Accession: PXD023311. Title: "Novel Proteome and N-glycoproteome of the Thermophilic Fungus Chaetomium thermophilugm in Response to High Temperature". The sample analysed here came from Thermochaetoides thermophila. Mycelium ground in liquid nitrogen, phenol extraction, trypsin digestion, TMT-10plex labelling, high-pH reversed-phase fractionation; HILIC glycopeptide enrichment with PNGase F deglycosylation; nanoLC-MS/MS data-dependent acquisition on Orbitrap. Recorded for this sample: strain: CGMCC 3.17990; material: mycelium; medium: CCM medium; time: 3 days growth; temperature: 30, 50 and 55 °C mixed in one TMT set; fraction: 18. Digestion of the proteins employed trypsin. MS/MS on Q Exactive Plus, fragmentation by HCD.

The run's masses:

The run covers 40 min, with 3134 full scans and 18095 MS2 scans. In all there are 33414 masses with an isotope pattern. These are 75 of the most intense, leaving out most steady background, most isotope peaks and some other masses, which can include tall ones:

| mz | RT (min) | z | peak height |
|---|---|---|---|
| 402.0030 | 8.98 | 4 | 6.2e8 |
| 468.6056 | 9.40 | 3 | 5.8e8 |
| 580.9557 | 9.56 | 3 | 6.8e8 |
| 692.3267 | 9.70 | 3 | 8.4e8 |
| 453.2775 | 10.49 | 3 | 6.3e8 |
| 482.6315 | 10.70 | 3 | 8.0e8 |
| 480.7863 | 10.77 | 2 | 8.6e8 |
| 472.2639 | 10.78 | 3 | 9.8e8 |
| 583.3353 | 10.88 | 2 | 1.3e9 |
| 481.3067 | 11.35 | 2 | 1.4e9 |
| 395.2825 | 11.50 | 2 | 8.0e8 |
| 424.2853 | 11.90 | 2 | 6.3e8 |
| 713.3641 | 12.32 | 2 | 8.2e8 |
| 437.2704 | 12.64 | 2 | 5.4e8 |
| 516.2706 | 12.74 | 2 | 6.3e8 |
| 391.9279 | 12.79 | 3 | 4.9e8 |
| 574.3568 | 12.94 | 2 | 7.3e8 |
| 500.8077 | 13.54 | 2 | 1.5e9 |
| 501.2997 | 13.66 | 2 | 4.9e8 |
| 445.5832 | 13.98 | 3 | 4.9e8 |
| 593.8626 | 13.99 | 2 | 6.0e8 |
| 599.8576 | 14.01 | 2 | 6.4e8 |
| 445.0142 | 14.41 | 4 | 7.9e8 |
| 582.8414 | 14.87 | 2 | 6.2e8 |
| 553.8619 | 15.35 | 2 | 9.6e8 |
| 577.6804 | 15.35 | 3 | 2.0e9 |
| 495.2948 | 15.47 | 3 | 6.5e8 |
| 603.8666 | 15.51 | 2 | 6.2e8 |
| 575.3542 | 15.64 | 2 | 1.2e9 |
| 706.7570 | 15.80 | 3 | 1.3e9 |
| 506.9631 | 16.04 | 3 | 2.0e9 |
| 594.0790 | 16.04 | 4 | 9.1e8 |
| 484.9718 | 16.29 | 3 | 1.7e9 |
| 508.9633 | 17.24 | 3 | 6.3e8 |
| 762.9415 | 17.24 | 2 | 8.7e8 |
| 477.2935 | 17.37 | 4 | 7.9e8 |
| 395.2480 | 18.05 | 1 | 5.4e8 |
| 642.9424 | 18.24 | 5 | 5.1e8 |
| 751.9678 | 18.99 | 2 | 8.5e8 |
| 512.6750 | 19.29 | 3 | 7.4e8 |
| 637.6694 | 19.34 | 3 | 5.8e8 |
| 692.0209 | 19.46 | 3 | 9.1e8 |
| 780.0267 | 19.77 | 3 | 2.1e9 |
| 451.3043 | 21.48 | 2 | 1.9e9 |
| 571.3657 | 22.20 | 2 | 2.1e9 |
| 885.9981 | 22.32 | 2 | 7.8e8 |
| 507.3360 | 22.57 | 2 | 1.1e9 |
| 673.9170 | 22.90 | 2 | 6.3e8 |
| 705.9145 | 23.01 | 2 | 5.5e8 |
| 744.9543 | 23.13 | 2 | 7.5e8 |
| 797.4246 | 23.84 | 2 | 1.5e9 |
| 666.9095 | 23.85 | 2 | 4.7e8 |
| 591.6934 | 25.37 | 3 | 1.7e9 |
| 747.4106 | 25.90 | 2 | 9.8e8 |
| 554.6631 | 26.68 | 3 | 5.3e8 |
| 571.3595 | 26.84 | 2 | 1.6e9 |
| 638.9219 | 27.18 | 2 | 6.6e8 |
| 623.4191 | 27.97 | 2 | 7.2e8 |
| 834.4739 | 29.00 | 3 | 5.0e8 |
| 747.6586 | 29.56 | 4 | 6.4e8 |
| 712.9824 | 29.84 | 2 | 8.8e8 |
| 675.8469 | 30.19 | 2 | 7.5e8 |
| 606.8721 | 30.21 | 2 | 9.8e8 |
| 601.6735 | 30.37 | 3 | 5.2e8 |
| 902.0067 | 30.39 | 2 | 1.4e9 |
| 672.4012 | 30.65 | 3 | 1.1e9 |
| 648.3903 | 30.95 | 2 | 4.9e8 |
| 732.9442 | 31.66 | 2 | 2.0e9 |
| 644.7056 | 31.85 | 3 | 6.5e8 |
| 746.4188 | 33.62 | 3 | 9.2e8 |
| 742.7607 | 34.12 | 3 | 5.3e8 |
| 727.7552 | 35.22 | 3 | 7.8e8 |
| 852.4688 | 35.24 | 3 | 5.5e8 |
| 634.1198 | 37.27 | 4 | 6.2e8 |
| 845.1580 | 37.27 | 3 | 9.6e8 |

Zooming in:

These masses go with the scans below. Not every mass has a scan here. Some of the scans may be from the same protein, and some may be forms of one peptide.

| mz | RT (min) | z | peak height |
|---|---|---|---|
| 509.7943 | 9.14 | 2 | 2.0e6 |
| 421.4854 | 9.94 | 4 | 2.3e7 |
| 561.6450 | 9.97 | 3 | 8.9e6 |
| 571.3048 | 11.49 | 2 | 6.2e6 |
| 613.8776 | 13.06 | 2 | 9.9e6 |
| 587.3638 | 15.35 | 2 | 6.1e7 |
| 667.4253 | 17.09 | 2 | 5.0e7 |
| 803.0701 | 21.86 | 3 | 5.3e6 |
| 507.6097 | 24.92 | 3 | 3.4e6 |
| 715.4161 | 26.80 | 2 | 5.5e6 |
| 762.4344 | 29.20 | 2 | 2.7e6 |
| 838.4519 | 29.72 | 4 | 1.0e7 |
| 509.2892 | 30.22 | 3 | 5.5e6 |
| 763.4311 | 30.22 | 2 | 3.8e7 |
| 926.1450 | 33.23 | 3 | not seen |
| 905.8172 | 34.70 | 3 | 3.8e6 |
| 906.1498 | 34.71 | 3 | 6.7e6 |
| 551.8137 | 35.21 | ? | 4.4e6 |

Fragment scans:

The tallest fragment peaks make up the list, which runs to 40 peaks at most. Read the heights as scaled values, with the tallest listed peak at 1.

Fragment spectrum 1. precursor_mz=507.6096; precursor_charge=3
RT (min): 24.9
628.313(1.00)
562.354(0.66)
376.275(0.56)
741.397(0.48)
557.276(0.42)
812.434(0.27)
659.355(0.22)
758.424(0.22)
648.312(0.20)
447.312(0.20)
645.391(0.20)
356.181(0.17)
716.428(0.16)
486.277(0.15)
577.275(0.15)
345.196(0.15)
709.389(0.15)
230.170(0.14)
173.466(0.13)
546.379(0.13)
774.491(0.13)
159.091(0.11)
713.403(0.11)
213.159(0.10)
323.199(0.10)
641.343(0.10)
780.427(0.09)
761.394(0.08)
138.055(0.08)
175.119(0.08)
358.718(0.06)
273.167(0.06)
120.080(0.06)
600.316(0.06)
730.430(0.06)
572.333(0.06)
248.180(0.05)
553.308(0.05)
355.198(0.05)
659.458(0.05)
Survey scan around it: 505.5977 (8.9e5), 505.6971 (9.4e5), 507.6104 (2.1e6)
Assignment: [+229.1629]-DPDALAM[+15.9949]WK[+229.1629]
Match confidence: 99%
From: arginine--tRNA ligase (CTHT_0039930, G0S8Q1, Chaetomium thermophilum)
What each peak is:
Imm-W 159.091
intact tag 230.170
y2-NH3 2+ 273.167
y3-CH4SO 2+ 323.199
b1 345.196
y3 2+ 355.198
y1 376.275
precursor-CH4SO 3+ 486.277
b3 557.276
y2 562.354
a4 600.316
b4 628.313
y3-CH4SO 645.391
y3 709.389
a5 713.403
y4-CH4SO 716.428
b5 741.397
y4 780.427
b6 812.434

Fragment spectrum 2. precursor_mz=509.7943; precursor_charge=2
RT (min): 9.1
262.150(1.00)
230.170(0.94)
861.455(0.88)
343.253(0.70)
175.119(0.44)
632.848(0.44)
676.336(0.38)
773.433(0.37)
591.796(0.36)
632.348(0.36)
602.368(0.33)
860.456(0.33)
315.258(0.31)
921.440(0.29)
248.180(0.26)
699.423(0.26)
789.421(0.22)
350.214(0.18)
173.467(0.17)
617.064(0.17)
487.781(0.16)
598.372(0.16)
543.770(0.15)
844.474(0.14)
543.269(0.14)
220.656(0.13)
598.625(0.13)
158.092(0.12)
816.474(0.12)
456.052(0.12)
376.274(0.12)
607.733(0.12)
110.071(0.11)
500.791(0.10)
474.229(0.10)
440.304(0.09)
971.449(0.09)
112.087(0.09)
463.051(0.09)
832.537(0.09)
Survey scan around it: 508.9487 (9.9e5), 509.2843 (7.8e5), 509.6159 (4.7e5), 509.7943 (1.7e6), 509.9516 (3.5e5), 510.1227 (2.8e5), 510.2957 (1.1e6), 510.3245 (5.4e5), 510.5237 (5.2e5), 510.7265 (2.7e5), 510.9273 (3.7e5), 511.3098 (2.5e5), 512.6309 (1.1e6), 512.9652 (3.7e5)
Assignment: [+229.1629]-LGTTGGGAR
Match confidence: 75%
Other candidates: [+229.1629]-LGPM[+15.9949]LSR (prob. 20%)
Another sequence also explains some of the peaks.
From: GB1/RHD3-type G domain-containing protein (SEY1, G0RYQ1, Chaetomium thermophilum), if the peptide is right
What each peak is (first sequence):
Imm-R-NH3 112.087
y1-NH3 158.092
y1 175.119
intact tag 230.170
a1 315.258
b1 343.253
precursor-H2O 2+ 500.791
b4 602.368
y8 676.336
b7 773.433
a8 816.474
b8 844.474

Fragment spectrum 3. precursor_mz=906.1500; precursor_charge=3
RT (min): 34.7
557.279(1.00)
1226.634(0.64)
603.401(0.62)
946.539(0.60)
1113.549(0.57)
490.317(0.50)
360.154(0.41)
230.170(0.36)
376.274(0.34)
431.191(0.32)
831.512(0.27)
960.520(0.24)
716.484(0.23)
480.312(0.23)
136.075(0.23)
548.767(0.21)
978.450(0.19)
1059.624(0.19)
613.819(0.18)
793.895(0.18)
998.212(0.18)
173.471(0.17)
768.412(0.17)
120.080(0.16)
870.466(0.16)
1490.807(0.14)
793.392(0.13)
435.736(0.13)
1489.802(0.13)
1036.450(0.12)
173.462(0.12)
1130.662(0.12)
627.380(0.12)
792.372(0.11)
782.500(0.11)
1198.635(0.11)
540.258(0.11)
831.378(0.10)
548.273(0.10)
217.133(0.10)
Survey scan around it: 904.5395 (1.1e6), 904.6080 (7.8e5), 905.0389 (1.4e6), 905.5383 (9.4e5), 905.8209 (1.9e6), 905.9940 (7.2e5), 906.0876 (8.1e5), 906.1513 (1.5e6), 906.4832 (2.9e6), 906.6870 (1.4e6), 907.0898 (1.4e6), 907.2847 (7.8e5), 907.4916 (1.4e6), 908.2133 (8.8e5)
Assignment: [+229.1629]-LHFNEQDLPFDAIDDILNK[+229.1629] picked at isotope +1
Match confidence: 99%
From: RNA helicase (Ski2)-like protein (CTHT_0011080, G0S0S6, Chaetomium thermophilum)
What each peak is:
Imm-F 120.080
intact tag 230.170
int. PFD 360.154
y1 376.274
int. PFDA 431.191
b5 2+ 435.736
b2 480.312
y2 490.317
b7-H2O 2+ 548.273
b7-NH3 2+ 548.767
b7 2+ 557.279
y3 603.401
b8 2+ 613.819
b3 627.380
y4 716.484
b11 2+ 793.392
b11 2+ M+1 793.895
y5 831.512
b5 870.466
y6 946.539
y7 1059.624
b7 1113.549
y8 1130.662
a8 1198.635
b8 1226.634
y11 1489.802
y11 M+1 1490.807

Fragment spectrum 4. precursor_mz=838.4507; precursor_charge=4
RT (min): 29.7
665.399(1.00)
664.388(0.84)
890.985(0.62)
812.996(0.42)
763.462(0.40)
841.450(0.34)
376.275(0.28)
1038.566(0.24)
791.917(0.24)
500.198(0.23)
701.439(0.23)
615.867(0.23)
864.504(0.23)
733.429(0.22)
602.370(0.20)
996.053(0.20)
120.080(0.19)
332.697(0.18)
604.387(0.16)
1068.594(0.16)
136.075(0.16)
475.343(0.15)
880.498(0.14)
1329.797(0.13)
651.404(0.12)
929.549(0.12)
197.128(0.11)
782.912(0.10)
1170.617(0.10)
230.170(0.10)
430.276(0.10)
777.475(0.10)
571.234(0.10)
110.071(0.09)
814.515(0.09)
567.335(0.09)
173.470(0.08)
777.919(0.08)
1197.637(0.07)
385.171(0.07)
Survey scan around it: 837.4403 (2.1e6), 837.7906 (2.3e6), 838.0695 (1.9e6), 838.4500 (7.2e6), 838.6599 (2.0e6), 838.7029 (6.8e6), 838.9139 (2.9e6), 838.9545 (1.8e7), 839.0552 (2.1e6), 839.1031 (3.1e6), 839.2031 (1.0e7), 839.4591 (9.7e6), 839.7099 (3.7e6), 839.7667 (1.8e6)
Assignment: [+229.1629]-TTGIVLDSGDGVTHVVPIYEGFSLPHAIAR
Match confidence: 99%
From: Actin (CTHT_0062070, G0SE15, Chaetomium thermophilum)
What each peak is:
Imm-H 110.071
Imm-F 120.080
Imm-Y 136.075
int. VP 197.128
intact tag 230.170
y6 2+ 332.697
y4 430.276
y5 567.335
b4 602.370
y6 664.388
b5 701.439
y7 777.475
b14-H2O 2+ 782.912
b14 2+ 791.917
b6 814.515
b15 2+ 841.450
y8 864.504
b16 2+ 890.985
b7 929.549
b18 2+ 996.053
y10 1068.594
b21 2+ 1170.617
y11 1197.637

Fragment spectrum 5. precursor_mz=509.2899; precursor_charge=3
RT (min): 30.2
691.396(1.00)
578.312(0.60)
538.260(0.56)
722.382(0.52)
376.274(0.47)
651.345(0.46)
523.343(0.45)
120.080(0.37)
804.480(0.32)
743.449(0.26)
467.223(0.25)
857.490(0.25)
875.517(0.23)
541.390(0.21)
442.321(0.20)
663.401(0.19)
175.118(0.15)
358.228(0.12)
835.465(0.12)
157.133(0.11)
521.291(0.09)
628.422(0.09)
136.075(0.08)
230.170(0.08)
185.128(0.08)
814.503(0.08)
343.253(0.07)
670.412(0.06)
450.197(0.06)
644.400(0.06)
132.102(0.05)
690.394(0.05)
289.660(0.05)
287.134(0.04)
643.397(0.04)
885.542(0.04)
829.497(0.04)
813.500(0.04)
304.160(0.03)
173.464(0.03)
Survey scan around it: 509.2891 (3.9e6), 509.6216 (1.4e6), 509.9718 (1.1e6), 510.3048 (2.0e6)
Assignment: [+229.1629]-QYGLLALAYER
Match confidence: 99%
From: arginine--tRNA ligase (CTHT_0039930, G0S8Q1, Chaetomium thermophilum)
What each peak is:
Imm-Y 136.075
int. LA-CO 157.133
y1 175.118
int. LA 185.128
intact tag 230.170
y2-NH3 287.134
y2 304.160
b1 358.228
y3-NH3 450.197
y3 467.223
b2 521.291
y4 538.260
b3 578.312
y5 651.345
a4 663.401
b4 691.396
y6 722.382
b5 804.480
y7 835.465
b6 875.517
Another precursor seems to contribute: [+229.1629]-LVVSDNFFK[+229.1629], charge 3, m/z 509.64; its peaks: y1 376.274, b2 442.321, y2 523.343, b3 541.390, b4 628.422, y3 670.412, b5 743.449, b6 857.490

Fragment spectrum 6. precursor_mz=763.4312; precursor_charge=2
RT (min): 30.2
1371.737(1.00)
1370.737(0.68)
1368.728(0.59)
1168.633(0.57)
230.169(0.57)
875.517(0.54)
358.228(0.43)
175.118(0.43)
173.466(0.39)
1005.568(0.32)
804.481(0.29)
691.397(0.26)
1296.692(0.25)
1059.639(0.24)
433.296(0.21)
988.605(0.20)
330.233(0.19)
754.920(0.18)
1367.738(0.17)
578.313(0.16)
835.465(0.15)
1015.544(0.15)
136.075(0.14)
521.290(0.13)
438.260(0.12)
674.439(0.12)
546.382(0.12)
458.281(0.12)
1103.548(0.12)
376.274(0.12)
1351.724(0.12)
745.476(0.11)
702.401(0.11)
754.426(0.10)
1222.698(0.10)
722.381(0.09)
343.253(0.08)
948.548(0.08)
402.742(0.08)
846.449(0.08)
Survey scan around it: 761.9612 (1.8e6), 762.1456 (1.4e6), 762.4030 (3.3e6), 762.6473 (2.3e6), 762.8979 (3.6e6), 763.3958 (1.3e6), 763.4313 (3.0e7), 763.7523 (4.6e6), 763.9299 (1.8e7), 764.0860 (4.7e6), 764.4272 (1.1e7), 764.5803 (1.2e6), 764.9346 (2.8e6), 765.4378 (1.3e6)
Same neutral mass as scan 5, in a different charge state and at about the same time. Recurring here: that scan's b2, b3, b4, b5, b6, y1, y6 and y7.
Assignment: [+229.1629]-QYGLLALAYER
Match confidence: 99%
From: arginine--tRNA ligase (CTHT_0039930, G0S8Q1, Chaetomium thermophilum)
What each peak is:
Imm-Y 136.075
y1 175.118
intact tag 230.169
a1 330.233
b1 358.228
b2 521.290
b3 578.313
b4 691.397
y6 722.381
precursor-H2O 2+ 754.426
precursor-NH3 2+ 754.920
b5 804.481
y7 835.465
b6 875.517
y8 948.548
b7 988.605
y9 1005.568
b8 1059.639
y10 1168.633
b9 1222.698

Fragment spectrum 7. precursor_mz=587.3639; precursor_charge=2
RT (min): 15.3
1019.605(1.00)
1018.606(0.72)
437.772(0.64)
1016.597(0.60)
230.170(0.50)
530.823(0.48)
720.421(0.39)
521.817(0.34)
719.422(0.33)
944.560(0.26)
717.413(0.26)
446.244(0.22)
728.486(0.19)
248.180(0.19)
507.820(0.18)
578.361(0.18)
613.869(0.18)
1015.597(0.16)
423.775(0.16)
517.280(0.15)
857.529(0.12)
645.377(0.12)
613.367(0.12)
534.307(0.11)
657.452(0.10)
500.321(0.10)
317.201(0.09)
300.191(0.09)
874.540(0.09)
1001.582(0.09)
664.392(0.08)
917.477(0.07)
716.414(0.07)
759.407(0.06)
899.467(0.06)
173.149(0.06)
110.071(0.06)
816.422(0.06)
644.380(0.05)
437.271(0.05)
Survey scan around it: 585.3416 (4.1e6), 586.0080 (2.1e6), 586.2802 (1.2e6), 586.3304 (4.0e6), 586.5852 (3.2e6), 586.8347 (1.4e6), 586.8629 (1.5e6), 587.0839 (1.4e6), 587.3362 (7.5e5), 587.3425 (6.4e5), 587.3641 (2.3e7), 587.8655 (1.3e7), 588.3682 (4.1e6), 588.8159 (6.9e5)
Assignment: [+229.1629]-SEAK[+229.1629]PAL
Match confidence: 98%
From: Mitochondrial import receptor subunit tom22 (CTHT_0026640, G0S6L5, Chaetomium thermophilum)
What each peak is:
intact tag 230.170
y3 300.191
b1 317.201
b4 2+ 437.772
b2 446.244
b3 517.280
b6 2+ 521.817
precursor-H2O 2+ 578.361
y4 657.452
y5 728.486
y6 857.529
b4 874.540

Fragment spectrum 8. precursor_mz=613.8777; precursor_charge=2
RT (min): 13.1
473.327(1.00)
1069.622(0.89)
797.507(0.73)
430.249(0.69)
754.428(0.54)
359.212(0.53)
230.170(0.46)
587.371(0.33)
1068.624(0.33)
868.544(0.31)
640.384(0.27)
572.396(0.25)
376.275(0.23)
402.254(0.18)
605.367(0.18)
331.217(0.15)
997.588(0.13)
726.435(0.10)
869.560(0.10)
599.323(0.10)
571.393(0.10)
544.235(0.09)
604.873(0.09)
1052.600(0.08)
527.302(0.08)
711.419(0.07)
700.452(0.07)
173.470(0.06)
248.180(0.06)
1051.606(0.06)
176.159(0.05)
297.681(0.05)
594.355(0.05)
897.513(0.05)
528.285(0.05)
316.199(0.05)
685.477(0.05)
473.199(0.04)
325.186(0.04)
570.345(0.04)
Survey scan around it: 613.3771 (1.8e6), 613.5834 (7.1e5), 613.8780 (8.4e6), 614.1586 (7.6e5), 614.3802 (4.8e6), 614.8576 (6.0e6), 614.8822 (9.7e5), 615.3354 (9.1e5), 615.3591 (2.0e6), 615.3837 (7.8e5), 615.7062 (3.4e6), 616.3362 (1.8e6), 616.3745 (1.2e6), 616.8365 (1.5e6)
Assignment: [+229.1629]-EAPINPK[+229.1629]
Match confidence: 99%
From: Actin (CTHT_0062070, G0SE15, Chaetomium thermophilum)
What each peak is:
intact tag 230.170
int. PIN 325.186
a1 331.217
b1 359.212
y1 376.275
a2 402.254
b2 430.249
y2 473.327
b3 527.302
y3-NH3 570.345
y3 587.371
precursor-H2O 2+ 604.873
precursor-NH3 2+ 605.367
b4 640.384
y4 700.452
a5 726.435
b5 754.428
y5 797.507
y6 868.544

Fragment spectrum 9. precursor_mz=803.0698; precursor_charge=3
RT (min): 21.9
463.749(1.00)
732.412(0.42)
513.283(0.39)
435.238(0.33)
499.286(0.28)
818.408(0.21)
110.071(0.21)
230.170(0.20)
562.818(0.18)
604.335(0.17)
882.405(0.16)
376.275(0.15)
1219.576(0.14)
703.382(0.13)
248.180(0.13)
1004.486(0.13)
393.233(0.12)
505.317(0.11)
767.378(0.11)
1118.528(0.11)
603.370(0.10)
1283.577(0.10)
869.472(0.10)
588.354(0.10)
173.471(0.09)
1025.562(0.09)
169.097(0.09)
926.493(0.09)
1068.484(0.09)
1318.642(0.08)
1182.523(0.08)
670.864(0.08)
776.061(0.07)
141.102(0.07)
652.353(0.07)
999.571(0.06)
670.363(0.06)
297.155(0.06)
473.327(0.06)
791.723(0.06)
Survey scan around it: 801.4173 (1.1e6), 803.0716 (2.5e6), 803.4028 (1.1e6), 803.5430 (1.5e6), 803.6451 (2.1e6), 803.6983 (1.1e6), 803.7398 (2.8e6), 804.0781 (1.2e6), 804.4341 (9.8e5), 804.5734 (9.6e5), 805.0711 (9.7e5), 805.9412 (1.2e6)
Assignment: [+229.1629]-YPIEHGVVTNWDDM[+15.9949]EK[+229.1629]
Match confidence: 99%
From: Actin (CTHT_0062070, G0SE15, Chaetomium thermophilum)
What each peak is:
Imm-H 110.071
intact tag 230.170
y1 376.275
b1 393.233
b5 2+ 435.238
b6 2+ 463.749
y2 505.317
b7 2+ 513.283
b8 2+ 562.818
y3-CH4SO 588.354
b3 603.370
b9-H2O 2+ 604.335
y3 652.353
b10 2+ 670.363
b10 2+ M+1 670.864
y4-CH4SO 703.382
b4 732.412
y4 767.378
y5-CH4SO 818.408
b5 869.472
y5 882.405
b6 926.493
y6-CH4SO 1004.486
b7 1025.562
y6 1068.484
y7-CH4SO 1118.528
y7 1182.523
y8-CH4SO 1219.576
y8 1283.577
y9-CH4SO 1318.642

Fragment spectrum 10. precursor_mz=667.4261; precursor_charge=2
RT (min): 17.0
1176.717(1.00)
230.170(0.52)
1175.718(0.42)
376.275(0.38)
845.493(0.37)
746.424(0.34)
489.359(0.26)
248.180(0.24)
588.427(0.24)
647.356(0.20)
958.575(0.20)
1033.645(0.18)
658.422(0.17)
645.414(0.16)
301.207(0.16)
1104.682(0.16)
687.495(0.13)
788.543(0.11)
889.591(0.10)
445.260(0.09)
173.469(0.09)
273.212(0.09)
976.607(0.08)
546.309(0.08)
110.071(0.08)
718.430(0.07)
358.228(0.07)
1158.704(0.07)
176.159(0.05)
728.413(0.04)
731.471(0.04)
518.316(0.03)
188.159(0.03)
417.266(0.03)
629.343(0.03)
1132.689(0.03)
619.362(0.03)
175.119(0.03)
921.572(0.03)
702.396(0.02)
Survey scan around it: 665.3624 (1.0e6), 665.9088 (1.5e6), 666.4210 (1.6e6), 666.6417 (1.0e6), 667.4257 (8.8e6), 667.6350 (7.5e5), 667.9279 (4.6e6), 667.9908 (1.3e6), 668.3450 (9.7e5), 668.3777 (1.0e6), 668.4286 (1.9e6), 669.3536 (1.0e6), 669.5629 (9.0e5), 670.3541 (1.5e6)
Assignment: [+229.1629]-AGSTTVVLK[+229.1629]
Match confidence: 99%
From: MYND-type domain-containing protein (CTHT_0062990, G0SE98, Chaetomium thermophilum)
What each peak is:
intact tag 230.170
a1 273.212
b1 301.207
b2 358.228
y1 376.275
a3 417.266
b3 445.260
y2 489.359
a4 518.316
b4 546.309
y3 588.427
a5 619.362
b5-H2O 629.343
b5 647.356
precursor-H2O 2+ 658.422
y4 687.495
a6 718.430
b6-H2O 728.413
b6 746.424
y5 788.543
b7 845.493
y6 889.591
b8 958.575
y8 1033.645

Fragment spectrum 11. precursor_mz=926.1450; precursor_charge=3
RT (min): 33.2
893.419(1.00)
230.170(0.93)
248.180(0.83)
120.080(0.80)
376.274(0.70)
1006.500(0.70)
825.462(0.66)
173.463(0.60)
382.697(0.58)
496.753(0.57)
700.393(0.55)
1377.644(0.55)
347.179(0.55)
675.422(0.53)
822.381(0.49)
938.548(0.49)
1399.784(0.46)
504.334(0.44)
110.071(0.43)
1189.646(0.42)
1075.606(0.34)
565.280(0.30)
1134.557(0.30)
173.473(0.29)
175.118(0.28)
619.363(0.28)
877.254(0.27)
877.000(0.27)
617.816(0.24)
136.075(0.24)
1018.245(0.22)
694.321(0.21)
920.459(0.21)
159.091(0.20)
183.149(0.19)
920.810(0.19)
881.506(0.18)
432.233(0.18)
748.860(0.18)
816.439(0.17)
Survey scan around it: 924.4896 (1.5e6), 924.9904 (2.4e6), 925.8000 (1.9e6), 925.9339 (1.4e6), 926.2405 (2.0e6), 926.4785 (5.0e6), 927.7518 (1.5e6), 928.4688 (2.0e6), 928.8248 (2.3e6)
Assignment: [+229.1629]-YGDEQALQQDPINHLFQLYVR
Match confidence: 99%
From: arginine--tRNA ligase (CTHT_0039930, G0S8Q1, Chaetomium thermophilum)
What each peak is:
Imm-H 110.071
Imm-F 120.080
Imm-Y 136.075
y1 175.118
intact tag 230.170
b3 565.280
b4 694.321
y11 2+ 700.393
b5 822.381
y6 825.462
b6 893.419
y7 938.548
b7 1006.500
y8 1075.606
b8 1134.557
y9 1189.646
b10 1377.644
y11 1399.784

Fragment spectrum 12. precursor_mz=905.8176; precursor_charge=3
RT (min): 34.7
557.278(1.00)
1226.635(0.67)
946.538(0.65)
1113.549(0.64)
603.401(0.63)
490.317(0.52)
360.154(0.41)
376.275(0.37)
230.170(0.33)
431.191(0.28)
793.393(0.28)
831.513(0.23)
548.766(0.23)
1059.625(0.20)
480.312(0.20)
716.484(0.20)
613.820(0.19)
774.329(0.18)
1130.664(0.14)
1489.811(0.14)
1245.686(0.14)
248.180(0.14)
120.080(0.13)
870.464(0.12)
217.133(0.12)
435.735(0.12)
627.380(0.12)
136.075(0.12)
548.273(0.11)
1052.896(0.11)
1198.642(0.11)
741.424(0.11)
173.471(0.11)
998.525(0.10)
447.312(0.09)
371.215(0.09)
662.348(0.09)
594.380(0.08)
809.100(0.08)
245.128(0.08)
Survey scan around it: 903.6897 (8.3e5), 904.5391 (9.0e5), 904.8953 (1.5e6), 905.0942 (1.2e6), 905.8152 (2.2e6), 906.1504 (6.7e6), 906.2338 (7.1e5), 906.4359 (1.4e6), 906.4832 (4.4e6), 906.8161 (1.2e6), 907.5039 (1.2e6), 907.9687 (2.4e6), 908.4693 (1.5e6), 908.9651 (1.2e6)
Assignment: [+229.1629]-LHFNEQDLPFDAIDDILNK[+229.1629]
Match confidence: 99%
From: RNA helicase (Ski2)-like protein (CTHT_0011080, G0S0S6, Chaetomium thermophilum)
What each peak is:
Imm-F 120.080
int. PF-CO 217.133
intact tag 230.170
int. PF 245.128
int. PFD 360.154
b4 2+ 371.215
y1 376.275
int. PFDA 431.191
b5 2+ 435.735
b2 480.312
y2 490.317
b7-H2O 2+ 548.273
b7-NH3 2+ 548.766
b7 2+ 557.278
y3 603.401
b8 2+ 613.820
b3 627.380
b9 2+ 662.348
y4 716.484
b4 741.424
b11 2+ 793.393
y5 831.513
b5 870.464
y6 946.538
b6 998.525
y7 1059.625
b7 1113.549
y8 1130.664
a8 1198.642
b8 1226.635
y9 1245.686
y11 1489.811

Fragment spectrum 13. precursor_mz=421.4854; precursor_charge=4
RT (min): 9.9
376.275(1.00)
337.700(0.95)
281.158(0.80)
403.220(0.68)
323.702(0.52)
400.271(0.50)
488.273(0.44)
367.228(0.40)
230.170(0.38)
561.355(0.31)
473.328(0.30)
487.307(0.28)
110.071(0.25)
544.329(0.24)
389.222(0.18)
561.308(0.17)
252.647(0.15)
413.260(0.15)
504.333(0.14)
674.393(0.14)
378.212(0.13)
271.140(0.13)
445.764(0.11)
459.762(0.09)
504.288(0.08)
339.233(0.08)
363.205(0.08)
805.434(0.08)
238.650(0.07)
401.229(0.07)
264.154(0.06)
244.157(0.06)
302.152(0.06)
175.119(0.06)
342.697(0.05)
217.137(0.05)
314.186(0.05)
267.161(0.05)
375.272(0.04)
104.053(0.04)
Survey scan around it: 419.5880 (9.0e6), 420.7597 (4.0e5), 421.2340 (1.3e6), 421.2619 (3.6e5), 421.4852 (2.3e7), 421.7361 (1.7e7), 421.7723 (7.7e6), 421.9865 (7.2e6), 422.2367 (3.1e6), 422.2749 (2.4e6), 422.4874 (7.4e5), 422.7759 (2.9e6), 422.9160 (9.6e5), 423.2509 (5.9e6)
Assignment: [+229.1629]-HHGIMIGM[+15.9949]GQK[+229.1629]
Match confidence: 99%
From: Actin (CTHT_0062070, G0SE15, Chaetomium thermophilum)
What each peak is:
Imm-M 104.053
Imm-H 110.071
intact tag 230.170
y2-NH3 2+ 244.157
b2 2+ 252.647
b3 2+ 281.158
int. GIM 302.152
b4 2+ 337.700
a1 339.233
b1 367.228
y1 376.275
b5 2+ 403.220
b6 2+ 459.762
y2-NH3 487.307
b7 2+ 488.273
b2 504.288
y2 504.333
y3-NH3 544.329
b3 561.308
y3 561.355
b4 674.393
b5 805.434

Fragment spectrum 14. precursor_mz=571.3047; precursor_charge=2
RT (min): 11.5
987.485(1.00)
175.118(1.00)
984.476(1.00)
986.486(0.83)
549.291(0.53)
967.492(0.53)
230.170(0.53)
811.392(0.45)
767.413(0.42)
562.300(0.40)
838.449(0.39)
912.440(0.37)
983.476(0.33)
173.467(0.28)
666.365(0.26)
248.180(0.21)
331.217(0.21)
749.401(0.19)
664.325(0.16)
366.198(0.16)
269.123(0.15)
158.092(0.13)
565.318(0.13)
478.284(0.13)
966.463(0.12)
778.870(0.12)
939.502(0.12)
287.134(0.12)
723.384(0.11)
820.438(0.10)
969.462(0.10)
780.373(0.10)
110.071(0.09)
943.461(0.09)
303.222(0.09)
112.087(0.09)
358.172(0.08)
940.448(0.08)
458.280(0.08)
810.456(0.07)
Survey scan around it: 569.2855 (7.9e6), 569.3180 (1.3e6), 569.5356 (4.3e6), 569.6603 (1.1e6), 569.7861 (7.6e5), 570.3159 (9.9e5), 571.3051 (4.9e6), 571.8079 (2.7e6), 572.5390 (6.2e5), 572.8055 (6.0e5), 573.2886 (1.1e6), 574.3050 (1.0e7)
Assignment: [+229.1629]-TFSTTAER
Match confidence: 99%
From: Actin (CTHT_0062070, G0SE15, Chaetomium thermophilum)
What each peak is:
Imm-R-NH3 112.087
y1-NH3 158.092
y1 175.118
intact tag 230.170
y2-NH3 287.134
a1 303.222
b1 331.217
y3-NH3 358.172
b2 478.284
precursor-H2O 2+ 562.300
b3 565.318
y6 664.325
b4 666.365
b5-H2O 749.401
b5 767.413
a6 810.456
y7 811.392
b6-H2O 820.438
b6 838.449
a7 939.502
b7 967.492

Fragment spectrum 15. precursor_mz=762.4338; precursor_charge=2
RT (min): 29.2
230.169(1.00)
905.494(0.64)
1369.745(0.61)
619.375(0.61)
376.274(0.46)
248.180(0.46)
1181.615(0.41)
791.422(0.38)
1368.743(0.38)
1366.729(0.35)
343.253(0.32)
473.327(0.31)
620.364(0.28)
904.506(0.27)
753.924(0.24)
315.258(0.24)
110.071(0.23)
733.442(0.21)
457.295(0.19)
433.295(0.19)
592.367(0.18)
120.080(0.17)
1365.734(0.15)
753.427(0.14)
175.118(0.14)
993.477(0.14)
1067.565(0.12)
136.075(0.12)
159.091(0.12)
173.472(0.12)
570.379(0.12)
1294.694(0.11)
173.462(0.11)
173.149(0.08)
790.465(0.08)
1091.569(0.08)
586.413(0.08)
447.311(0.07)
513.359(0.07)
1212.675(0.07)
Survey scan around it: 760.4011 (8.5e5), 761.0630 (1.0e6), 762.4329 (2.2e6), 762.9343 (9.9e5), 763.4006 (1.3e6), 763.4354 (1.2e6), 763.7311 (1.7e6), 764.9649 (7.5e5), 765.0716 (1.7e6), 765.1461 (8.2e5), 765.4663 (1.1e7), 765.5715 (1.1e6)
Assignment: [+229.1629]-INYLGDWGK[+229.1629]
Match confidence: 99%
From: arginine--tRNA ligase (CTHT_0039930, G0S8Q1, Chaetomium thermophilum)
What each peak is:
Imm-Y 136.075
Imm-W 159.091
intact tag 230.169
a1 315.258
b1 343.253
y1 376.274
y2 433.295
b2 457.295
a3 592.367
y3 619.375
b3 620.364
b4 733.442
precursor-H2O 2+ 753.427
precursor-NH3 2+ 753.924
b5 790.465
y5 791.422
y6 904.506
b6 905.494
y7 1067.565
b7 1091.569
y8 1181.615

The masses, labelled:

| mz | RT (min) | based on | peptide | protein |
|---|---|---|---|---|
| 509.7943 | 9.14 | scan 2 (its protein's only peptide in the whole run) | [+229.1629]-LGTTGGGAR (uncertain) | SEY1, if the peptide is right (rests on one peptide) |
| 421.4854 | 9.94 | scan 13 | [+229.1629]-HHGIMIGM[+15.9949]GQK[+229.1629] | Actin (G0SE15) |
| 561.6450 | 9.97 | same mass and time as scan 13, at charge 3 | [+229.1629]-HHGIMIGM[+15.9949]GQK[+229.1629] | Actin (G0SE15) |
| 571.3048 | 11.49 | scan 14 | [+229.1629]-TFSTTAER | Actin (G0SE15) |
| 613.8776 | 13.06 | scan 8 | [+229.1629]-EAPINPK[+229.1629] | Actin (G0SE15) |
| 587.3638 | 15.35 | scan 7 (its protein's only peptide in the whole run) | [+229.1629]-SEAK[+229.1629]PAL | Mitochondrial import receptor subunit tom22 (G0S6L5) (rests on one peptide) |
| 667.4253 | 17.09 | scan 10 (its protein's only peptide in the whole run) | [+229.1629]-AGSTTVVLK[+229.1629] | MYND-type domain-containing protein (G0SE98) (rests on one peptide) |
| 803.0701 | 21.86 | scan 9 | [+229.1629]-YPIEHGVVTNWDDM[+15.9949]EK[+229.1629] | Actin (G0SE15) |
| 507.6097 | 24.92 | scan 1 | [+229.1629]-DPDALAM[+15.9949]WK[+229.1629] | arginine--tRNA ligase (G0S8Q1) |
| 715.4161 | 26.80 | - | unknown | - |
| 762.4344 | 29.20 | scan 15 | [+229.1629]-INYLGDWGK[+229.1629] | arginine--tRNA ligase (G0S8Q1) |
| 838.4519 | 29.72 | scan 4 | [+229.1629]-TTGIVLDSGDGVTHVVPIYEGFSLPHAIAR | Actin (G0SE15) |
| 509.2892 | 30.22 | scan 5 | [+229.1629]-QYGLLALAYER | arginine--tRNA ligase (G0S8Q1) |
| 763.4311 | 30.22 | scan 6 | [+229.1629]-QYGLLALAYER | arginine--tRNA ligase (G0S8Q1) |
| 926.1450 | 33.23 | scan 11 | [+229.1629]-YGDEQALQQDPINHLFQLYVR | arginine--tRNA ligase (G0S8Q1) |
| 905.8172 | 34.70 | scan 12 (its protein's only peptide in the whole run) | [+229.1629]-LHFNEQDLPFDAIDDILNK[+229.1629] | RNA helicase (Ski2)-like protein (G0S0S6) (rests on one peptide) |
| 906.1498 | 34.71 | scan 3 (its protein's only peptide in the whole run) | [+229.1629]-LHFNEQDLPFDAIDDILNK[+229.1629] picked at isotope +1 | RNA helicase (Ski2)-like protein (G0S0S6) (rests on one peptide) |
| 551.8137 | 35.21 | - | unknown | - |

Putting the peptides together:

- Scans 1, 5, 6, 11 and 15: 4 peptides of arginine--tRNA ligase (CTHT_0039930, G0S8Q1, Chaetomium thermophilum). These scans cover residues 201-241 and 286-294 of its 639 residues.
- Scans 4, 8, 9, 13 and 14: 5 peptides of Actin (CTHT_0062070, G0SE15, Chaetomium thermophilum). These scans cover residues 40-50, 69-84, 107-113, 148-177 and 199-206 of its 375 residues.